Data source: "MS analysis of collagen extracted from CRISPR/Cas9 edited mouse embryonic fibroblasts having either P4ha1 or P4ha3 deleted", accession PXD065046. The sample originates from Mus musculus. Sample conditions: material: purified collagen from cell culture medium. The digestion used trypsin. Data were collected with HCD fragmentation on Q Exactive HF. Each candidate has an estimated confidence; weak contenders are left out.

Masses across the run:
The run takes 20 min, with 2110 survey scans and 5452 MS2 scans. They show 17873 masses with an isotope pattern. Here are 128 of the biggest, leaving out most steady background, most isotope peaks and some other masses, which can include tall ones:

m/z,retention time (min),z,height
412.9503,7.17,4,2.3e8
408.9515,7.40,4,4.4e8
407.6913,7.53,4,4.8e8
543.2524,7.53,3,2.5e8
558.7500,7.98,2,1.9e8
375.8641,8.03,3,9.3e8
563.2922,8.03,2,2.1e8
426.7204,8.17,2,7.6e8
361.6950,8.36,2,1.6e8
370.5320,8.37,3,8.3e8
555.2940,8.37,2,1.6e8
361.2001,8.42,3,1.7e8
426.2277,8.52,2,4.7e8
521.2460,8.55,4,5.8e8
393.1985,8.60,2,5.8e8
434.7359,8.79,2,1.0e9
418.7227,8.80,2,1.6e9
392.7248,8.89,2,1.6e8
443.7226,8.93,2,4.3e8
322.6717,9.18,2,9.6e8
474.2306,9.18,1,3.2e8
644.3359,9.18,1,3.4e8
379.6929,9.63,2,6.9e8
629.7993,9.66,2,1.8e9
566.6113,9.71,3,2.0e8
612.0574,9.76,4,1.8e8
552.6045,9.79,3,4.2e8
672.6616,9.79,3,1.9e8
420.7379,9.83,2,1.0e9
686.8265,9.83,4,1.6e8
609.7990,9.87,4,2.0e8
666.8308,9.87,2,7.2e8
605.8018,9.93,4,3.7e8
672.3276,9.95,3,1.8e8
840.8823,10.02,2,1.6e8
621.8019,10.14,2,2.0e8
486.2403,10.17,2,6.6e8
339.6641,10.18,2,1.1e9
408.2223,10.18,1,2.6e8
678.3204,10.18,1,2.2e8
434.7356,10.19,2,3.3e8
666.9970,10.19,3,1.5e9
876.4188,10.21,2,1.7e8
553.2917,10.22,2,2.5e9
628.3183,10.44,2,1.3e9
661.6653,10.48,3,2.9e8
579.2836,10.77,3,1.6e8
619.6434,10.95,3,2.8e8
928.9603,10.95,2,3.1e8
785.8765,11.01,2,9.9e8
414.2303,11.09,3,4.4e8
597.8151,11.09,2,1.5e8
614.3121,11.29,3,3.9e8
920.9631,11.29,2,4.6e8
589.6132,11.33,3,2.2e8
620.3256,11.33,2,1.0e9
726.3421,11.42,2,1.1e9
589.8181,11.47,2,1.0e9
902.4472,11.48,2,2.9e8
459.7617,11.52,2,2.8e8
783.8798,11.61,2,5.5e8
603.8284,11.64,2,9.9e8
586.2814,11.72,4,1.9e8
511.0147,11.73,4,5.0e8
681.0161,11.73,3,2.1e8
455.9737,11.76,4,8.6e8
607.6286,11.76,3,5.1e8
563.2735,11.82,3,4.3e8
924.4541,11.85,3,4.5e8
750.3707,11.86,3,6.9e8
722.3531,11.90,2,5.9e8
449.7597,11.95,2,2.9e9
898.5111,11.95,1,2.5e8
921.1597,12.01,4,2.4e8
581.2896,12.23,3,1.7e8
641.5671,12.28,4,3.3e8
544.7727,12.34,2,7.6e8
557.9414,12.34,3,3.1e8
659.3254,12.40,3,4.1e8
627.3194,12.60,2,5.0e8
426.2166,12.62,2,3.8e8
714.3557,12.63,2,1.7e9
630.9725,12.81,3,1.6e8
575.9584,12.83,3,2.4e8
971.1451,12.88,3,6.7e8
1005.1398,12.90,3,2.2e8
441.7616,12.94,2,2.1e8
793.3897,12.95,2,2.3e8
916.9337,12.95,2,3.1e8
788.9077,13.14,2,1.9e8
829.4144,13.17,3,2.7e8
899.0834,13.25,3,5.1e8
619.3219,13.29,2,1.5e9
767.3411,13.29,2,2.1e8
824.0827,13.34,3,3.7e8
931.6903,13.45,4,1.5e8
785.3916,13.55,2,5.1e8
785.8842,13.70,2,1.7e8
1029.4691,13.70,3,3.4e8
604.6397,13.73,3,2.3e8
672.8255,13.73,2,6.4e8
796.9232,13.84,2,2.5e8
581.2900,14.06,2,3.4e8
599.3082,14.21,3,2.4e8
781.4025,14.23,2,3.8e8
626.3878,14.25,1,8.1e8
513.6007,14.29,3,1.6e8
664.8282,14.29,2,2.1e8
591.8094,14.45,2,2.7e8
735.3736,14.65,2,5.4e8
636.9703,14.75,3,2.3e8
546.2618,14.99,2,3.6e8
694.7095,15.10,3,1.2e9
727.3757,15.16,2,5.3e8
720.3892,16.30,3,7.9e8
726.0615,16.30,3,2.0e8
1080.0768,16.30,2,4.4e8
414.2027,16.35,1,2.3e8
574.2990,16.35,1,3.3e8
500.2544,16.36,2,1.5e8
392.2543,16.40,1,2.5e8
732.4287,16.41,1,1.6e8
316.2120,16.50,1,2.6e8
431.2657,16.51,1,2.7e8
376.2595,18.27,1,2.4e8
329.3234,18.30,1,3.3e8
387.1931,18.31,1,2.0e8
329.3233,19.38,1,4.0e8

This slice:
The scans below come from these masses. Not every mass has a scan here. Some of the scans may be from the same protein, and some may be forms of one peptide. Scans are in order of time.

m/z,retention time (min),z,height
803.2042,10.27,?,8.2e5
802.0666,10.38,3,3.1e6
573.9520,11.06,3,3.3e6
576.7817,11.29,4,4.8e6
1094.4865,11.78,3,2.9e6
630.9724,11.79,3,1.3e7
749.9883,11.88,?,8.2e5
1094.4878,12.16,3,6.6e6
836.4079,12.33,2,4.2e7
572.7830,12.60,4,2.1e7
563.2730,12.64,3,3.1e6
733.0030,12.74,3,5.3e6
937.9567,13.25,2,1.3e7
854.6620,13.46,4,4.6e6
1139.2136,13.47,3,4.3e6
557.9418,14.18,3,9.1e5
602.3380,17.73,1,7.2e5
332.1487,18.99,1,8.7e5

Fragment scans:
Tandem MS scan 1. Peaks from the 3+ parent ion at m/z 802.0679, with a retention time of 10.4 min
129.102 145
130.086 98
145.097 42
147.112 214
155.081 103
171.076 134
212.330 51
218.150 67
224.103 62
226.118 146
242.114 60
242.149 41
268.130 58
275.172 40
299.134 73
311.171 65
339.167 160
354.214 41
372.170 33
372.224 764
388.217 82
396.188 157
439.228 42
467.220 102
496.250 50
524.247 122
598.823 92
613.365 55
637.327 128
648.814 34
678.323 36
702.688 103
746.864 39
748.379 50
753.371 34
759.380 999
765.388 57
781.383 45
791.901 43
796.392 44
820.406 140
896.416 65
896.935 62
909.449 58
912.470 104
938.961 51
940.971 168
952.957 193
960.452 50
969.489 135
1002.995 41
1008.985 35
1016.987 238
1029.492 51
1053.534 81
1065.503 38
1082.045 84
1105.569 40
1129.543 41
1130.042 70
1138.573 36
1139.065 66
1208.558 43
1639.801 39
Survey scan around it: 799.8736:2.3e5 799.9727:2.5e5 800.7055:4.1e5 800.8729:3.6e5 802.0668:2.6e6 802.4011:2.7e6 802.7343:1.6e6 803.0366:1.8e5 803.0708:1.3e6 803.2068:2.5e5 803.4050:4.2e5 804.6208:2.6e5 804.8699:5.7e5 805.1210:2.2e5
Peak labels: y1-H2O 129.102, y1-NH3 130.086, y1 147.112, internal-GP 155.081, internal-P[+15.9949]G 171.076, y2 218.150, b3-H2O 224.103, internal-GPA 226.118, b3 242.114, internal-P[+15.9949]K 242.149, internal-P[+15.9949]GP 268.130, y3 275.172, b4 299.134, internal-AP[+15.9949]GP 339.167, y4-H2O 354.214, y4 372.224, b5 396.188, a6 439.228, b6 467.220, a7 496.250, b7 524.247, y13²⁺ 598.823, y7 613.365, b17²⁺ 746.864, y16²⁺ 748.379, y25³⁺ 759.380, b9 765.388, y17²⁺ 791.901, p-NH3³⁺ 796.392, y18²⁺ 820.406, b20²⁺ 896.416, b11 909.449, y10 912.470, y20²⁺ 940.971, b22²⁺ 960.452, y21²⁺ 969.489, b23²⁺ 1016.987, y23²⁺ 1053.534, b24²⁺ 1065.503, y24²⁺ 1082.045, b26²⁺ 1129.543, y25-NH3²⁺ 1130.042, y25²⁺ 1138.573, y25²⁺ 13C 1139.065, b14 1208.558, y18 1639.801
Candidate: GAP[+15.9949]GPAGP[+15.9949]KGSP[+15.9949]GEAGRP[+15.9949]GEAGLPGAK - moderate
Protein: Collagen alpha-1(I) chain (Col1a1, P11087), if the peptide is right

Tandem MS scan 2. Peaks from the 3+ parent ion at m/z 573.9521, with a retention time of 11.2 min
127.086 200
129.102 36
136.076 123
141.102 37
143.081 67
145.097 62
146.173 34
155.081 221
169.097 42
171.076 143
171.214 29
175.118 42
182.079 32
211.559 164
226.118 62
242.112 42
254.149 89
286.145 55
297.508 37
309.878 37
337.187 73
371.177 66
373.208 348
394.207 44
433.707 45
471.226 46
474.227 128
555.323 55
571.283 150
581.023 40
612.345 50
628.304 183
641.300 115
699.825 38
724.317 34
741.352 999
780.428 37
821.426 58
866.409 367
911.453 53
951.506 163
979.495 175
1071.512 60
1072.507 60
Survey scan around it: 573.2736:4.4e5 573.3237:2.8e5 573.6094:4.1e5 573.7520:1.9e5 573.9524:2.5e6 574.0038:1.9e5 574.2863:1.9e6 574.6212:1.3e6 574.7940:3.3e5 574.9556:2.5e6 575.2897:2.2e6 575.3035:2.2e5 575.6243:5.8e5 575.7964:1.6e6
Peak labels: internal-PG-CO 127.086, internal-P[+15.9949]G-CO 143.081, internal-PG 155.081, internal-P[+15.9949]G 171.076, y1 175.118, internal-GPS 242.112, y5²⁺ 286.145, y7²⁺ 371.177, b10²⁺ 433.707, b5 471.226, y4 474.227, y5 571.283, y6 628.304, y7-NH3 724.317, y7 741.352, b10 866.409, y9 911.453, a11 951.506, b11 979.495
Candidate: GARGEPGPSGLP[+15.9949]GPP[+15.9949]GER - low
Protein: Collagen alpha-1(I) chain (Col1a1, P11087), if the peptide is right

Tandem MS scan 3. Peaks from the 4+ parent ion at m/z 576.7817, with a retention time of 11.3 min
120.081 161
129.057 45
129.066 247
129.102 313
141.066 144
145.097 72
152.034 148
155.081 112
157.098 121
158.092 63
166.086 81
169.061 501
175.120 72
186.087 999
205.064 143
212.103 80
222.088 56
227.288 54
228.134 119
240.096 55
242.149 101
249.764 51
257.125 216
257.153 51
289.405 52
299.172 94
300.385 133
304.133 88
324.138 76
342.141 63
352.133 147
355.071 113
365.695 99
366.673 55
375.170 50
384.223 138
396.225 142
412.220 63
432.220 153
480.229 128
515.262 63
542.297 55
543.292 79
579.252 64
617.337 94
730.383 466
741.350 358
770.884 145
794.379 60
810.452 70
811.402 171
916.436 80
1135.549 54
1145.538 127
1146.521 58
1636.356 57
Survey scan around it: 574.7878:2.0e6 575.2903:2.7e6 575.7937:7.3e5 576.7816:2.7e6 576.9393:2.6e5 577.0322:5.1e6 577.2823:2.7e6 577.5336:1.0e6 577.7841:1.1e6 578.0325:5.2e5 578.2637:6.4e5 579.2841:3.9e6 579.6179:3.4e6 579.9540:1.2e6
Peak labels: imm(F) 120.081, internal-AG 129.066, internal-GV-CO 129.102, internal-GP 155.081, internal-GV 157.098, a2 158.092, b2-NH3 169.061, y1 175.120, b2 186.087, internal-M[+15.9949]G 205.064, internal-AGV 228.134, b3-NH3 240.096, b3 257.125, internal-P[+15.9949]GK 299.172, internal-GVM[+15.9949] 304.133, internal-M[+15.9949]GF 352.133, y7²⁺ 365.695, internal-AGVM[+15.9949] 375.170, internal-PKGT 384.223, internal-P[+15.9949]GPK 396.225, y4 432.220, y5-H2O 542.297, y5-NH3 543.292, y6 617.337, y7 730.383, y16²⁺ 770.884, y9 916.436, y12 1145.538
Candidate: GQAGVM[+15.9949]GFP[+15.9949]GPKGTAGEP[+15.9949]GKAGER - very low
Protein: Collagen alpha-1(I) chain (Col1a1, P11087), if the peptide is right

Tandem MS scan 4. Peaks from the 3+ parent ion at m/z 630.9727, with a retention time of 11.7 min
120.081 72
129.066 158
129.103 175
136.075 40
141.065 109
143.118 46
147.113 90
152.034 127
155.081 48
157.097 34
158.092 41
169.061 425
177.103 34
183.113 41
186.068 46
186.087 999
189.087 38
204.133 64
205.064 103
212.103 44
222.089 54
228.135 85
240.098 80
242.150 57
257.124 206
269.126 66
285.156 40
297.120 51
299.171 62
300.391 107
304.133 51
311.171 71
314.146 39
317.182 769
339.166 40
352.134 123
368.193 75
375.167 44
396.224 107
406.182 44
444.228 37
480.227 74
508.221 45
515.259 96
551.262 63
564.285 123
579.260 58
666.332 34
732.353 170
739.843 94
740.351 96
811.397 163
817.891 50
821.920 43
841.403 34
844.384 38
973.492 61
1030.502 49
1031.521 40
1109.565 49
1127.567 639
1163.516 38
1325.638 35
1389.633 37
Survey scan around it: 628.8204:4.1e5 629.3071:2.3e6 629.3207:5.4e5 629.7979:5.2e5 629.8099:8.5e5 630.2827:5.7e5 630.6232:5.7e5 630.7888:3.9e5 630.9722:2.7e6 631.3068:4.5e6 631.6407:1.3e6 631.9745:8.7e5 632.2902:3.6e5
Peak labels: imm(F) 120.081, internal-AG 129.066, y1-H2O 129.103, y1 147.113, internal-PG 155.081, internal-GV 157.097, a2 158.092, b2-NH3 169.061, b2 186.087, y2 204.133, internal-M[+15.9949]G 205.064, internal-AGV 228.135, b3-NH3 240.098, internal-P[+15.9949]K 242.150, b3 257.124, b4-NH3 297.120, y3-H2O 299.171, internal-GVM[+15.9949] 304.133, b4 314.146, y3 317.182, internal-M[+15.9949]GF 352.134, internal-AGVM[+15.9949] 375.167, internal-PGP[+15.9949]K 396.224, y12²⁺ 564.285, y14²⁺ 666.332, y8 732.353, y15²⁺ 739.843, y15²⁺ 13C 740.351, y17²⁺ 817.891, b18²⁺ 844.384, y10 973.492, y12-H2O 1109.565, y12 1127.567
Candidate: GQAGVM[+15.9949]GFPGP[+15.9949]KGTAGEP[+15.9949]GK - moderate / GQAGVM[+15.9949]GFP[+15.9949]GPKGTAGEP[+15.9949]GK - very low
Protein: Collagen alpha-1(I) chain (Col1a1, P11087), if the peptide is right

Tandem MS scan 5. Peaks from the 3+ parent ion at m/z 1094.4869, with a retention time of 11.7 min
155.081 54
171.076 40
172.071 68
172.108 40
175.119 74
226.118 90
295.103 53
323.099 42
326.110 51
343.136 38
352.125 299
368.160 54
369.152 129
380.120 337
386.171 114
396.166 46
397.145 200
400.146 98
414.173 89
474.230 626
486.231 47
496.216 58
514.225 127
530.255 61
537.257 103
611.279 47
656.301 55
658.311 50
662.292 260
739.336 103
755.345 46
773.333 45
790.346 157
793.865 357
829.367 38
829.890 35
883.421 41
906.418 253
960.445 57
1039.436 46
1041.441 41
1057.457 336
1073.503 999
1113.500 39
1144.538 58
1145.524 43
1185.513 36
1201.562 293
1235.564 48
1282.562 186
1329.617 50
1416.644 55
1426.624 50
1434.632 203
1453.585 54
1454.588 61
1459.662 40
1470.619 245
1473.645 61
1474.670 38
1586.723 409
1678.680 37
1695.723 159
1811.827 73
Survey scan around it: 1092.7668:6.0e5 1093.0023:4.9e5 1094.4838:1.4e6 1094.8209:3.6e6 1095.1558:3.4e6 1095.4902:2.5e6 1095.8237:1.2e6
Peak labels: internal-PG 155.081, internal-P[+15.9949]G 171.076, b2 172.071, y1 175.119, internal-GAP 226.118, b4-NH3 326.110, b4 343.136, a5 386.171, b5-H2O 396.166, b5-NH3 397.145, internal-P[+15.9949]GND 400.146, b5 414.173, y4 474.230, internal-P[+15.9949]GSQGA 514.225, y10²⁺ 537.257, y13-H2O²⁺ 656.301, y6 662.292, y7-NH3 773.333, y7 790.346, y16²⁺ 793.865, y19²⁺ 906.418, y9 960.445, y10 1073.503, y11 1144.538, y11 13C 1145.524, y12 1201.562, y13 1329.617, y14 1416.644, y31²⁺ 1434.632, b17-NH3 1453.585, b17-NH3 13C 1454.588, b17 1470.619, y16 1586.723, b20 1695.723, y19 1811.827
Candidate: GNNGAP[+15.9949]GNDGAKGDTGAPGAP[+15.9949]GSQGAP[+15.9949]GLQGMP[+15.9949]GER - very low
Protein: Collagen alpha-1(I) chain (Col1a1, P11087), if the peptide is right

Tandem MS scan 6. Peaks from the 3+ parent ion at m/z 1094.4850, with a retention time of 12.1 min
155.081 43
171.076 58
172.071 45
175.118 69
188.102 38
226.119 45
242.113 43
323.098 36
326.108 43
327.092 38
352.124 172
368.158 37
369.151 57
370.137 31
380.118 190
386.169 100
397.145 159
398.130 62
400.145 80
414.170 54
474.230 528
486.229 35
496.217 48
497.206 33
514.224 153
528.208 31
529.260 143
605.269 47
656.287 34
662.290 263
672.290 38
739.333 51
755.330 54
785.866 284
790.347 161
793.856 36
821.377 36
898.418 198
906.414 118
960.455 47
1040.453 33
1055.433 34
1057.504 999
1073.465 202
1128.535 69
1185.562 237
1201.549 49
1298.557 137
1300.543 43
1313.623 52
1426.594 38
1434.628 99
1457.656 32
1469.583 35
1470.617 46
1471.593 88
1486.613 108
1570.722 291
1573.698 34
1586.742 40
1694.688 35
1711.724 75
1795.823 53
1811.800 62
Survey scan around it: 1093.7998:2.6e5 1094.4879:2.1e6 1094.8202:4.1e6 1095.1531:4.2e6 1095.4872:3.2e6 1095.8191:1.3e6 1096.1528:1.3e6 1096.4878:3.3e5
Peak labels: internal-PG 155.081, internal-P[+15.9949]G 171.076, b2 172.071, y1 175.118, internal-GAP 226.119, internal-GAP[+15.9949] 242.113, b4-NH3 326.108, internal-P[+15.9949]GSQ 386.169, b5-NH3 397.145, internal-P[+15.9949]GND 400.145, b5 414.170, y4 474.230, internal-P[+15.9949]GSQGA 514.224, internal-P[+15.9949]GNDGA 528.208, y10²⁺ 529.260, y5 605.269, y6 662.290, y16²⁺ 785.866, y7 790.347, y17²⁺ 821.377, y19²⁺ 906.414, y9 960.455, y10 1057.504, y11 1128.535, y12 1185.562, y13 1313.623, y31²⁺ 1434.628, y15 1457.656, b17 1470.617, y16 1570.722, b20-NH3 1694.688, b20 1711.724
Candidate: GNNGAP[+15.9949]GNDGAKGDTGAP[+15.9949]GAP[+15.9949]GSQGAPGLQGMP[+15.9949]GER - very low
Protein: Collagen alpha-1(I) chain (Col1a1, P11087), if the peptide is right

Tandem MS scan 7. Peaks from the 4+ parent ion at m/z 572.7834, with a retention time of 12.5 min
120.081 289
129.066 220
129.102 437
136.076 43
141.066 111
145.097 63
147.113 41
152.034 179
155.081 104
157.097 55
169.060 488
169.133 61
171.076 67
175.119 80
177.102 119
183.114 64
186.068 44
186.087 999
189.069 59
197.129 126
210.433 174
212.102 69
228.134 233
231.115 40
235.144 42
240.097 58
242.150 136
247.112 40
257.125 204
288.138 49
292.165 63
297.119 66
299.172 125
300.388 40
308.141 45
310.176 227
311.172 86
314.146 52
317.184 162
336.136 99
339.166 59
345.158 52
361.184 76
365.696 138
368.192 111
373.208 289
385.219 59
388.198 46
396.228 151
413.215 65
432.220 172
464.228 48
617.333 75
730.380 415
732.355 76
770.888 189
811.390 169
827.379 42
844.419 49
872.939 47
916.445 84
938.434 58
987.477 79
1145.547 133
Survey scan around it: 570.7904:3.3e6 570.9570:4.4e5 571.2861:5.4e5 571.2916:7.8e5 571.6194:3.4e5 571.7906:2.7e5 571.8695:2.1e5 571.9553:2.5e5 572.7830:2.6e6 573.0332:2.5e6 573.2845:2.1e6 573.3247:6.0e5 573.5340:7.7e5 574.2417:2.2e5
Peak labels: imm(F) 120.081, internal-AG 129.066, internal-GV-CO 129.102, internal-GP 155.081, internal-GV 157.097, b2-NH3 169.060, internal-P[+15.9949]G 171.076, y1 175.119, b2 186.087, internal-MG 189.069, internal-AGV 228.134, internal-VM 231.115, b3-NH3 240.097, b3 257.125, internal-GVM 288.138, b4-NH3 297.119, internal-P[+15.9949]GK 299.172, b4 314.146, internal-MGF 336.136, internal-GVMG 345.158, y3 361.184, y7²⁺ 365.696, a5 385.219, internal-P[+15.9949]GPK 396.228, b5 413.215, y4 432.220, y6 617.333, y7 730.380, y16²⁺ 770.888, b18-H2O²⁺ 827.379, y17²⁺ 844.419, y18²⁺ 872.939, y9 916.445, y19²⁺ 938.434, y10 987.477, y12 1145.547
Candidate: GQAGVMGFP[+15.9949]GPKGTAGEP[+15.9949]GKAGER - moderate / GQAGVMGFPGP[+15.9949]KGTAGEP[+15.9949]GKAGER - very low
Protein: Collagen alpha-1(I) chain (Col1a1, P11087), if the peptide is right

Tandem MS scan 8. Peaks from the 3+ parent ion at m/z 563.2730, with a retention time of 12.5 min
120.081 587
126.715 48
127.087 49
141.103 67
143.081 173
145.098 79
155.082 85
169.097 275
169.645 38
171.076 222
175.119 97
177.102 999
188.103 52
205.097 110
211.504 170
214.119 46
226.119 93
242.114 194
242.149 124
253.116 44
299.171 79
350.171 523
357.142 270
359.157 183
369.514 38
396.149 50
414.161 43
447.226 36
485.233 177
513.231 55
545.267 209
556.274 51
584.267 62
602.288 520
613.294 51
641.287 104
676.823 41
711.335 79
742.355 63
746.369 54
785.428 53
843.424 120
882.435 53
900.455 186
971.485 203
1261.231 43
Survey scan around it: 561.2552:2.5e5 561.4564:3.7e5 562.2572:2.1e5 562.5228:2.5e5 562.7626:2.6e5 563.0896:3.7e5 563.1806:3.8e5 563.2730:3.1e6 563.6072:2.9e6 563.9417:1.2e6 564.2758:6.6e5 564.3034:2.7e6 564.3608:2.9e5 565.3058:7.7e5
Peak labels: imm(F) 120.081, internal-GP-CO 127.087, internal-P[+15.9949]G-CO 143.081, internal-GP 155.082, internal-P[+15.9949]G 171.076, y1 175.119, a2 177.102, b2 205.097, internal-P[+15.9949]GA 242.114, internal-P[+15.9949]K 242.149, internal-GP[+15.9949]K 299.171, internal-P[+15.9949]GAD 357.142, internal-P[+15.9949]GADG 414.161, internal-P[+15.9949]GADGV 513.231, y5 545.267, y6-H2O 584.267, y6 602.288, y13-NH3²⁺ 613.294, y15-H2O²⁺ 676.823, y16²⁺ 742.355, y8 843.424, y9-H2O 882.435, y9 900.455, y10 971.485
Candidate: GFP[+15.9949]GADGVAGP[+15.9949]KGPSGER - very low
Protein: Collagen alpha-1(I) chain (Col1a1, P11087), if the peptide is right

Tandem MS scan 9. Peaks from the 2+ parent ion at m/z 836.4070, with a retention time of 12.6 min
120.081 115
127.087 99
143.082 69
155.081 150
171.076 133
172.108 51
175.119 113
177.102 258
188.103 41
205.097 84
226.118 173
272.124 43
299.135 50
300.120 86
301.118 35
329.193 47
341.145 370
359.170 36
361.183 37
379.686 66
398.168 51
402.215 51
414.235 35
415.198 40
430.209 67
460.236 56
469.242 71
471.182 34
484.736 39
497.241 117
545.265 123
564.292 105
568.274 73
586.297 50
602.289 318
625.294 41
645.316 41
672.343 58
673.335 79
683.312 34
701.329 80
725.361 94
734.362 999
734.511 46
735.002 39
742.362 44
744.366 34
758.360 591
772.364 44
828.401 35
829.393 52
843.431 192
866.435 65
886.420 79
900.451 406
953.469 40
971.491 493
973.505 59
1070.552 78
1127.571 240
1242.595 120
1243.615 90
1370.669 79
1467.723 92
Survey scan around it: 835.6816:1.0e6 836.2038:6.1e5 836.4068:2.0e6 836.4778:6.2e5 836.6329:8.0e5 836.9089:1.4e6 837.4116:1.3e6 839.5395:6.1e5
Peak labels: imm(F) 120.081, internal-PG-CO 127.087, internal-GP[+15.9949]-CO 143.082, internal-PG 155.081, internal-GP[+15.9949] 171.076, y1 175.119, a2 177.102, b2 205.097, internal-PGA 226.118, internal-DGV 272.124, internal-GPSG 299.135, internal-GADG 301.118, internal-PGAD 341.145, b4 359.170, y3 361.183, internal-PGADG 398.168, a5 402.215, b5 430.209, internal-PGADGV 497.241, y5 545.265, y6 602.289, a8 673.335, b8-H2O 683.312, b8 701.329, y16-H2O²⁺ 725.361, y16²⁺ 734.362, a9 744.366, b9 772.364, b10 829.393, y8 843.431, y9 900.451, y10-H2O 953.469, y10 971.491, y13 1242.595, y13 13C 1243.615, y15 1370.669, y16 1467.723
Candidate: GFPGADGVAGP[+15.9949]KGPSGER - moderate
Protein: Collagen alpha-1(I) chain (Col1a1, P11087), if the peptide is right

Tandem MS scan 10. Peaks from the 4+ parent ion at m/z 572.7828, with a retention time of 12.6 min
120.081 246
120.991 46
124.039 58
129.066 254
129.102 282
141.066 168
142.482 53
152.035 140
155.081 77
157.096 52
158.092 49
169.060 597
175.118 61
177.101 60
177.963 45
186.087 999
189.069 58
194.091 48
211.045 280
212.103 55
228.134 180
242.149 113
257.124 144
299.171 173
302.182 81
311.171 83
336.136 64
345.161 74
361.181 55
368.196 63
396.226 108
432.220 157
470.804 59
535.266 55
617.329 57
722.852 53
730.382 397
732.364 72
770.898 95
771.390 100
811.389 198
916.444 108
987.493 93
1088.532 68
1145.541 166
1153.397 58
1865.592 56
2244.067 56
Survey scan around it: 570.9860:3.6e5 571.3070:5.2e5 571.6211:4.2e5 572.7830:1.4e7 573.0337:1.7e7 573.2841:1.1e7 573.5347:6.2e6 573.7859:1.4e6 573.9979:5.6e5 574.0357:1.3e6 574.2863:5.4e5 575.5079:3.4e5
Peak labels: imm(F) 120.081, internal-AG 129.066, internal-GV-CO 129.102, internal-GP 155.081, internal-GV 157.096, a2 158.092, b2-NH3 169.060, y1 175.118, b2 186.087, internal-MG 189.069, internal-AGV 228.134, b3 257.124, internal-P[+15.9949]GK 299.171, internal-MGF 336.136, internal-GVMG 345.161, y3 361.181, internal-P[+15.9949]GPK 396.226, y4 432.220, y6 617.329, y7 730.382, y16²⁺ 770.898, y16²⁺ 13C 771.390, y9 916.444, y10 987.493, y11 1088.532, y12 1145.541
Candidate: GQAGVMGFP[+15.9949]GPKGTAGEP[+15.9949]GKAGER - moderate
Protein: Collagen alpha-1(I) chain (Col1a1, P11087), if the peptide is right

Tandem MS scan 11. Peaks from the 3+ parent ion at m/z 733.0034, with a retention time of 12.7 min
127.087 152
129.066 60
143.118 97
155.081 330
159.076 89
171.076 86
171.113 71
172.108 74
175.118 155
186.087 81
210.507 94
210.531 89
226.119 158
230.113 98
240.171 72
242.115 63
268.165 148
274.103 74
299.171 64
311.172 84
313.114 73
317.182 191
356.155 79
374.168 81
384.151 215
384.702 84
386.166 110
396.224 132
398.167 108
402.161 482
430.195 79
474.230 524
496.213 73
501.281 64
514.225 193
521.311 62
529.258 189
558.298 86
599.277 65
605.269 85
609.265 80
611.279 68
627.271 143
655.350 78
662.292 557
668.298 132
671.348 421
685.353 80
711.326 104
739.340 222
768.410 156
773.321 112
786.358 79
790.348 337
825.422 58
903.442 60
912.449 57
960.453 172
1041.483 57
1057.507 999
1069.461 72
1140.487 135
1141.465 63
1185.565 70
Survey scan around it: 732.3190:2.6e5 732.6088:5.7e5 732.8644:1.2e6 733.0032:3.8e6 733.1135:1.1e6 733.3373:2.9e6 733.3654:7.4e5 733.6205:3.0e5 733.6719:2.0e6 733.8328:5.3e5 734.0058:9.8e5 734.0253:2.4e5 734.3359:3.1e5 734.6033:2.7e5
Peak labels: internal-PG-CO 127.087, internal-GA 129.066, internal-GL-CO 143.118, internal-PG 155.081, internal-TG 159.076, internal-P[+15.9949]G 171.076, internal-GL 171.113, y1 175.118, internal-QG 186.087, internal-GAP 226.119, internal-TGA 230.113, internal-GAP[+15.9949] 242.115, internal-PGL 268.165, b3 274.103, internal-GLQ 299.171, b4-H2O 313.114, a5 374.168, b5-H2O 384.151, internal-P[+15.9949]GSQ 386.166, internal-PGLQ 396.224, b5 402.161, y4 474.230, internal-P[+15.9949]GSQGA 514.225, y10²⁺ 529.258, a8 599.277, y5 605.269, b8-H2O 609.265, b8 627.271, y6 662.292, y7-NH3 773.321, y7 790.348, y9 960.453, y10 1057.507, b13 1069.461, b14 1140.487, y12 1185.565
Candidate: GDTGAPGAP[+15.9949]GSQGAPGLQGMP[+15.9949]GER - moderate
Protein: Collagen alpha-1(I) chain (Col1a1, P11087), if the peptide is right

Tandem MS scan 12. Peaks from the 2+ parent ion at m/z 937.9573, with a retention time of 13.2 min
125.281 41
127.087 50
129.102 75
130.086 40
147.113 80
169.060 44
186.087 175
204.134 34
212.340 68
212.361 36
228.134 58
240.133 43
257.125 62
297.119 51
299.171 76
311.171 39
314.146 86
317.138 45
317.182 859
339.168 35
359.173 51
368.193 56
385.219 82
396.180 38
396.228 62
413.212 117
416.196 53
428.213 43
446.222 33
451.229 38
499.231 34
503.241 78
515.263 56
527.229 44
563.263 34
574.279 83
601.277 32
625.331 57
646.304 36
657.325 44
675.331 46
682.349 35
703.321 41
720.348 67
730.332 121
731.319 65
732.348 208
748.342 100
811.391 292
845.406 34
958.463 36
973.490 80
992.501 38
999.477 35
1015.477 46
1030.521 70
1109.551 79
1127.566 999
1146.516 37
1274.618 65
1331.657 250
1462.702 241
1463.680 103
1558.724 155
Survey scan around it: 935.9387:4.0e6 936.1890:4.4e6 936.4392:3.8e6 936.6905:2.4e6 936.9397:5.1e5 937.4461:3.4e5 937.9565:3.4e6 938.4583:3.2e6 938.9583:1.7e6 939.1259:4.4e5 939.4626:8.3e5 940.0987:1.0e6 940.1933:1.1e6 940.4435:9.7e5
Peak labels: y1-H2O 129.102, y1-NH3 130.086, y1 147.113, b2-NH3 169.060, b2 186.087, y2 204.134, internal-AGV 228.134, b3 257.125, b4-NH3 297.119, y3-H2O 299.171, b4 314.146, y3 317.182, internal-AGVM 359.173, a5 385.219, b5-NH3 396.180, internal-PGP[+15.9949]K 396.228, b5 413.212, y4-H2O 428.213, y4 446.222, y5 503.241, b6-NH3 527.229, y6 574.279, b7 601.277, y7-H2O 657.325, y7 675.331, a8 720.348, b8-H2O 730.332, b8-NH3 731.319, y8 732.348, b8 748.342, b9 845.406, y10 973.490, b11 1015.477, y11 1030.521, y12-H2O 1109.551, y12 1127.566, y13 1274.618, y14 1331.657, y15 1462.702, b17 1558.724
Candidate: GQAGVMGFPGP[+15.9949]KGTAGEP[+15.9949]GK - moderate / GQAGVMGFP[+15.9949]GPKGTAGEP[+15.9949]GK - very low
Protein: Collagen alpha-1(I) chain (Col1a1, P11087), if the peptide is right

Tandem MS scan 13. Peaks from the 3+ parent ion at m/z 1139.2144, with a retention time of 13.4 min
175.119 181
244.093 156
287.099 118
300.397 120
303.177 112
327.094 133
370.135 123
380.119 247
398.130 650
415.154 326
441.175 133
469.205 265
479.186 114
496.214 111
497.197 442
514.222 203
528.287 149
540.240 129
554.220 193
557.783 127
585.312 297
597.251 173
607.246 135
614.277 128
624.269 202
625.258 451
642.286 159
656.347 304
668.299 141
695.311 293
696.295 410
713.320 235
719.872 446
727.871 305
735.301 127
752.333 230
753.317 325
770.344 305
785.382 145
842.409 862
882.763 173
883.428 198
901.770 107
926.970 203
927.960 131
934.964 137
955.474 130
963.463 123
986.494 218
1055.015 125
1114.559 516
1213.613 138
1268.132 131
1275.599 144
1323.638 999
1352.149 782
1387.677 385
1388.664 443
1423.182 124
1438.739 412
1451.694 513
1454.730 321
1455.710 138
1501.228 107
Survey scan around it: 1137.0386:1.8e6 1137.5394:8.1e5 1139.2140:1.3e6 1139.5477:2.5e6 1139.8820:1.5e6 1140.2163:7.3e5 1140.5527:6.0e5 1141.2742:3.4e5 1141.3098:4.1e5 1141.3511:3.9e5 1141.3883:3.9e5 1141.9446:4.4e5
Peak labels: none made
Candidate: no confident match

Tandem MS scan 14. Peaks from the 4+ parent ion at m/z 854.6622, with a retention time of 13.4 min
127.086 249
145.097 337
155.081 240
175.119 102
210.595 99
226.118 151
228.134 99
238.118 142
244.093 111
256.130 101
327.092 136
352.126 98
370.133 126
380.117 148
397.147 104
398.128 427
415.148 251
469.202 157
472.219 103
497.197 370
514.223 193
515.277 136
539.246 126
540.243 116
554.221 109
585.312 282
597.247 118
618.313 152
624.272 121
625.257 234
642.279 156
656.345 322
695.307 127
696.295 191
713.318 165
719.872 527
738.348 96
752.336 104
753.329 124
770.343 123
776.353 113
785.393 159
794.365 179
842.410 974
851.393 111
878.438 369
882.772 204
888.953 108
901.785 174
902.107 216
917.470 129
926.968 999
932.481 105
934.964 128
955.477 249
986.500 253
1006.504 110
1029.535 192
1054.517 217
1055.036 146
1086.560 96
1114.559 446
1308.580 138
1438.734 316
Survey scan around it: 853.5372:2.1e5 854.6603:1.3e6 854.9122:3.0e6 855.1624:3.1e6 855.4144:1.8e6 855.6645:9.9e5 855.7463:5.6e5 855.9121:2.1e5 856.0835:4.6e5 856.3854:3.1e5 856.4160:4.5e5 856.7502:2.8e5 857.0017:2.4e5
Peak labels: none made
Candidate: none found

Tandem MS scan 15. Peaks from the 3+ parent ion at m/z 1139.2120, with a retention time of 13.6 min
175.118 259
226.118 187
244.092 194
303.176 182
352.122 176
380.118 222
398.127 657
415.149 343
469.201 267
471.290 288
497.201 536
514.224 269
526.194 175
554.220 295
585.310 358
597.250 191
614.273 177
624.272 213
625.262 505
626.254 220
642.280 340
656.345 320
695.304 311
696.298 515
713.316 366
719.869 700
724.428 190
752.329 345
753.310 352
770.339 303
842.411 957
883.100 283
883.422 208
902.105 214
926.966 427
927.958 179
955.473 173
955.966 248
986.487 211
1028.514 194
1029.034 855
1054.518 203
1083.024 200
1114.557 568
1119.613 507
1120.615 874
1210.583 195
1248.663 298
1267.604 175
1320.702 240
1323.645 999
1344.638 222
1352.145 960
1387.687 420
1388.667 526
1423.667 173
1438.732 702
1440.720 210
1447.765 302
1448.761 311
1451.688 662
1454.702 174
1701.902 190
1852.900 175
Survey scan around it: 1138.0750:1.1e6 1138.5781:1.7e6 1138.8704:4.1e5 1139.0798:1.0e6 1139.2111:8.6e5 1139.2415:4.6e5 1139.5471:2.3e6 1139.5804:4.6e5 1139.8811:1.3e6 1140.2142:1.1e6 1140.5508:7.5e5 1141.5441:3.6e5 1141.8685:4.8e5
Peak labels: none made
Candidate: unassigned

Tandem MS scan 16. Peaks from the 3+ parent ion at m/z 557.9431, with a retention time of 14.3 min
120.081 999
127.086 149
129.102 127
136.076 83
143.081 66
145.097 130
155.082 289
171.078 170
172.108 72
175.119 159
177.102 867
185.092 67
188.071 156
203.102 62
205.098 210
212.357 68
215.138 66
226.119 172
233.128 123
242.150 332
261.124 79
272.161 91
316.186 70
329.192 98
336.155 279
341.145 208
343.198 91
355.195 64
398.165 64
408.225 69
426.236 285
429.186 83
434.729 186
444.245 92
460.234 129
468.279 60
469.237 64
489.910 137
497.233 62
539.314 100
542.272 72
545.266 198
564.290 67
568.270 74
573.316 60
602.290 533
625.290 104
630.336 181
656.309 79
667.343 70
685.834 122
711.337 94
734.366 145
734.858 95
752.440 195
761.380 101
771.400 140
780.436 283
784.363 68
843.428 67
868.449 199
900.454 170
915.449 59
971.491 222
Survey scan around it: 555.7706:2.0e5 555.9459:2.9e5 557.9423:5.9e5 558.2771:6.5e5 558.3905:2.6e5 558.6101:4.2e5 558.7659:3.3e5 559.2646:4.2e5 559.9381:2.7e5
Peak labels: imm(F) 120.081, y1 175.119, a2 177.102, b2 205.098, internal-PGA 226.119, internal-PGAD 341.145, internal-PGADG 398.165, y16³⁺ 489.910, internal-PGADGV 497.233, y5 545.266, b13²⁺ 564.290, y6 602.290, b15²⁺ 656.309, y15²⁺ 685.834, y16²⁺ 734.366, y16²⁺ 13C 734.858, y8 843.428, y9 900.454, y10 971.491
Candidate: GFPGADGVAGP[+15.9949]KGPSGER - moderate
Protein: Collagen alpha-1(I) chain (Col1a1, P11087), if the peptide is right

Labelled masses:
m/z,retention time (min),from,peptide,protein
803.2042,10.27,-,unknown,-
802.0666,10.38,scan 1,GAP[+15.9949]GPAGP[+15.9949]KGSP[+15.9949]GEAGRP[+15.9949]GEAGLPGAK (uncertain),"Col1a1, if the peptide is right"
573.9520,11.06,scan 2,GARGEPGPSGLP[+15.9949]GPP[+15.9949]GER (only a guess),"Col1a1, if the peptide is right"
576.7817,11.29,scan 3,GQAGVM[+15.9949]GFP[+15.9949]GPKGTAGEP[+15.9949]GKAGER (only a guess),"Col1a1, if the peptide is right"
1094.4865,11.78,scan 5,GNNGAP[+15.9949]GNDGAKGDTGAPGAP[+15.9949]GSQGAP[+15.9949]GLQGMP[+15.9949]GER (only a guess),"Col1a1, if the peptide is right"
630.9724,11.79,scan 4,GQAGVM[+15.9949]GFPGP[+15.9949]KGTAGEP[+15.9949]GK (uncertain),"Col1a1, if the peptide is right"
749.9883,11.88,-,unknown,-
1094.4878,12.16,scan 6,GNNGAP[+15.9949]GNDGAKGDTGAP[+15.9949]GAP[+15.9949]GSQGAPGLQGMP[+15.9949]GER (only a guess),"Col1a1, if the peptide is right"
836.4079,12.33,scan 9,GFPGADGVAGP[+15.9949]KGPSGER (uncertain),"Col1a1, if the peptide is right"
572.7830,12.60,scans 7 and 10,GQAGVMGFP[+15.9949]GPKGTAGEP[+15.9949]GKAGER (uncertain),"Col1a1, if the peptide is right"
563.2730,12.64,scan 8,GFP[+15.9949]GADGVAGP[+15.9949]KGPSGER (only a guess),"Col1a1, if the peptide is right"
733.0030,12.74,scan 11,GDTGAPGAP[+15.9949]GSQGAPGLQGMP[+15.9949]GER (uncertain),"Col1a1, if the peptide is right"
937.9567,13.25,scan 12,GQAGVMGFPGP[+15.9949]KGTAGEP[+15.9949]GK (uncertain),"Col1a1, if the peptide is right"
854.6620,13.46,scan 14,unknown,-
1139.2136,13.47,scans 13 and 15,unknown,-
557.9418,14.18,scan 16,GFPGADGVAGP[+15.9949]KGPSGER (uncertain),"Col1a1, if the peptide is right"
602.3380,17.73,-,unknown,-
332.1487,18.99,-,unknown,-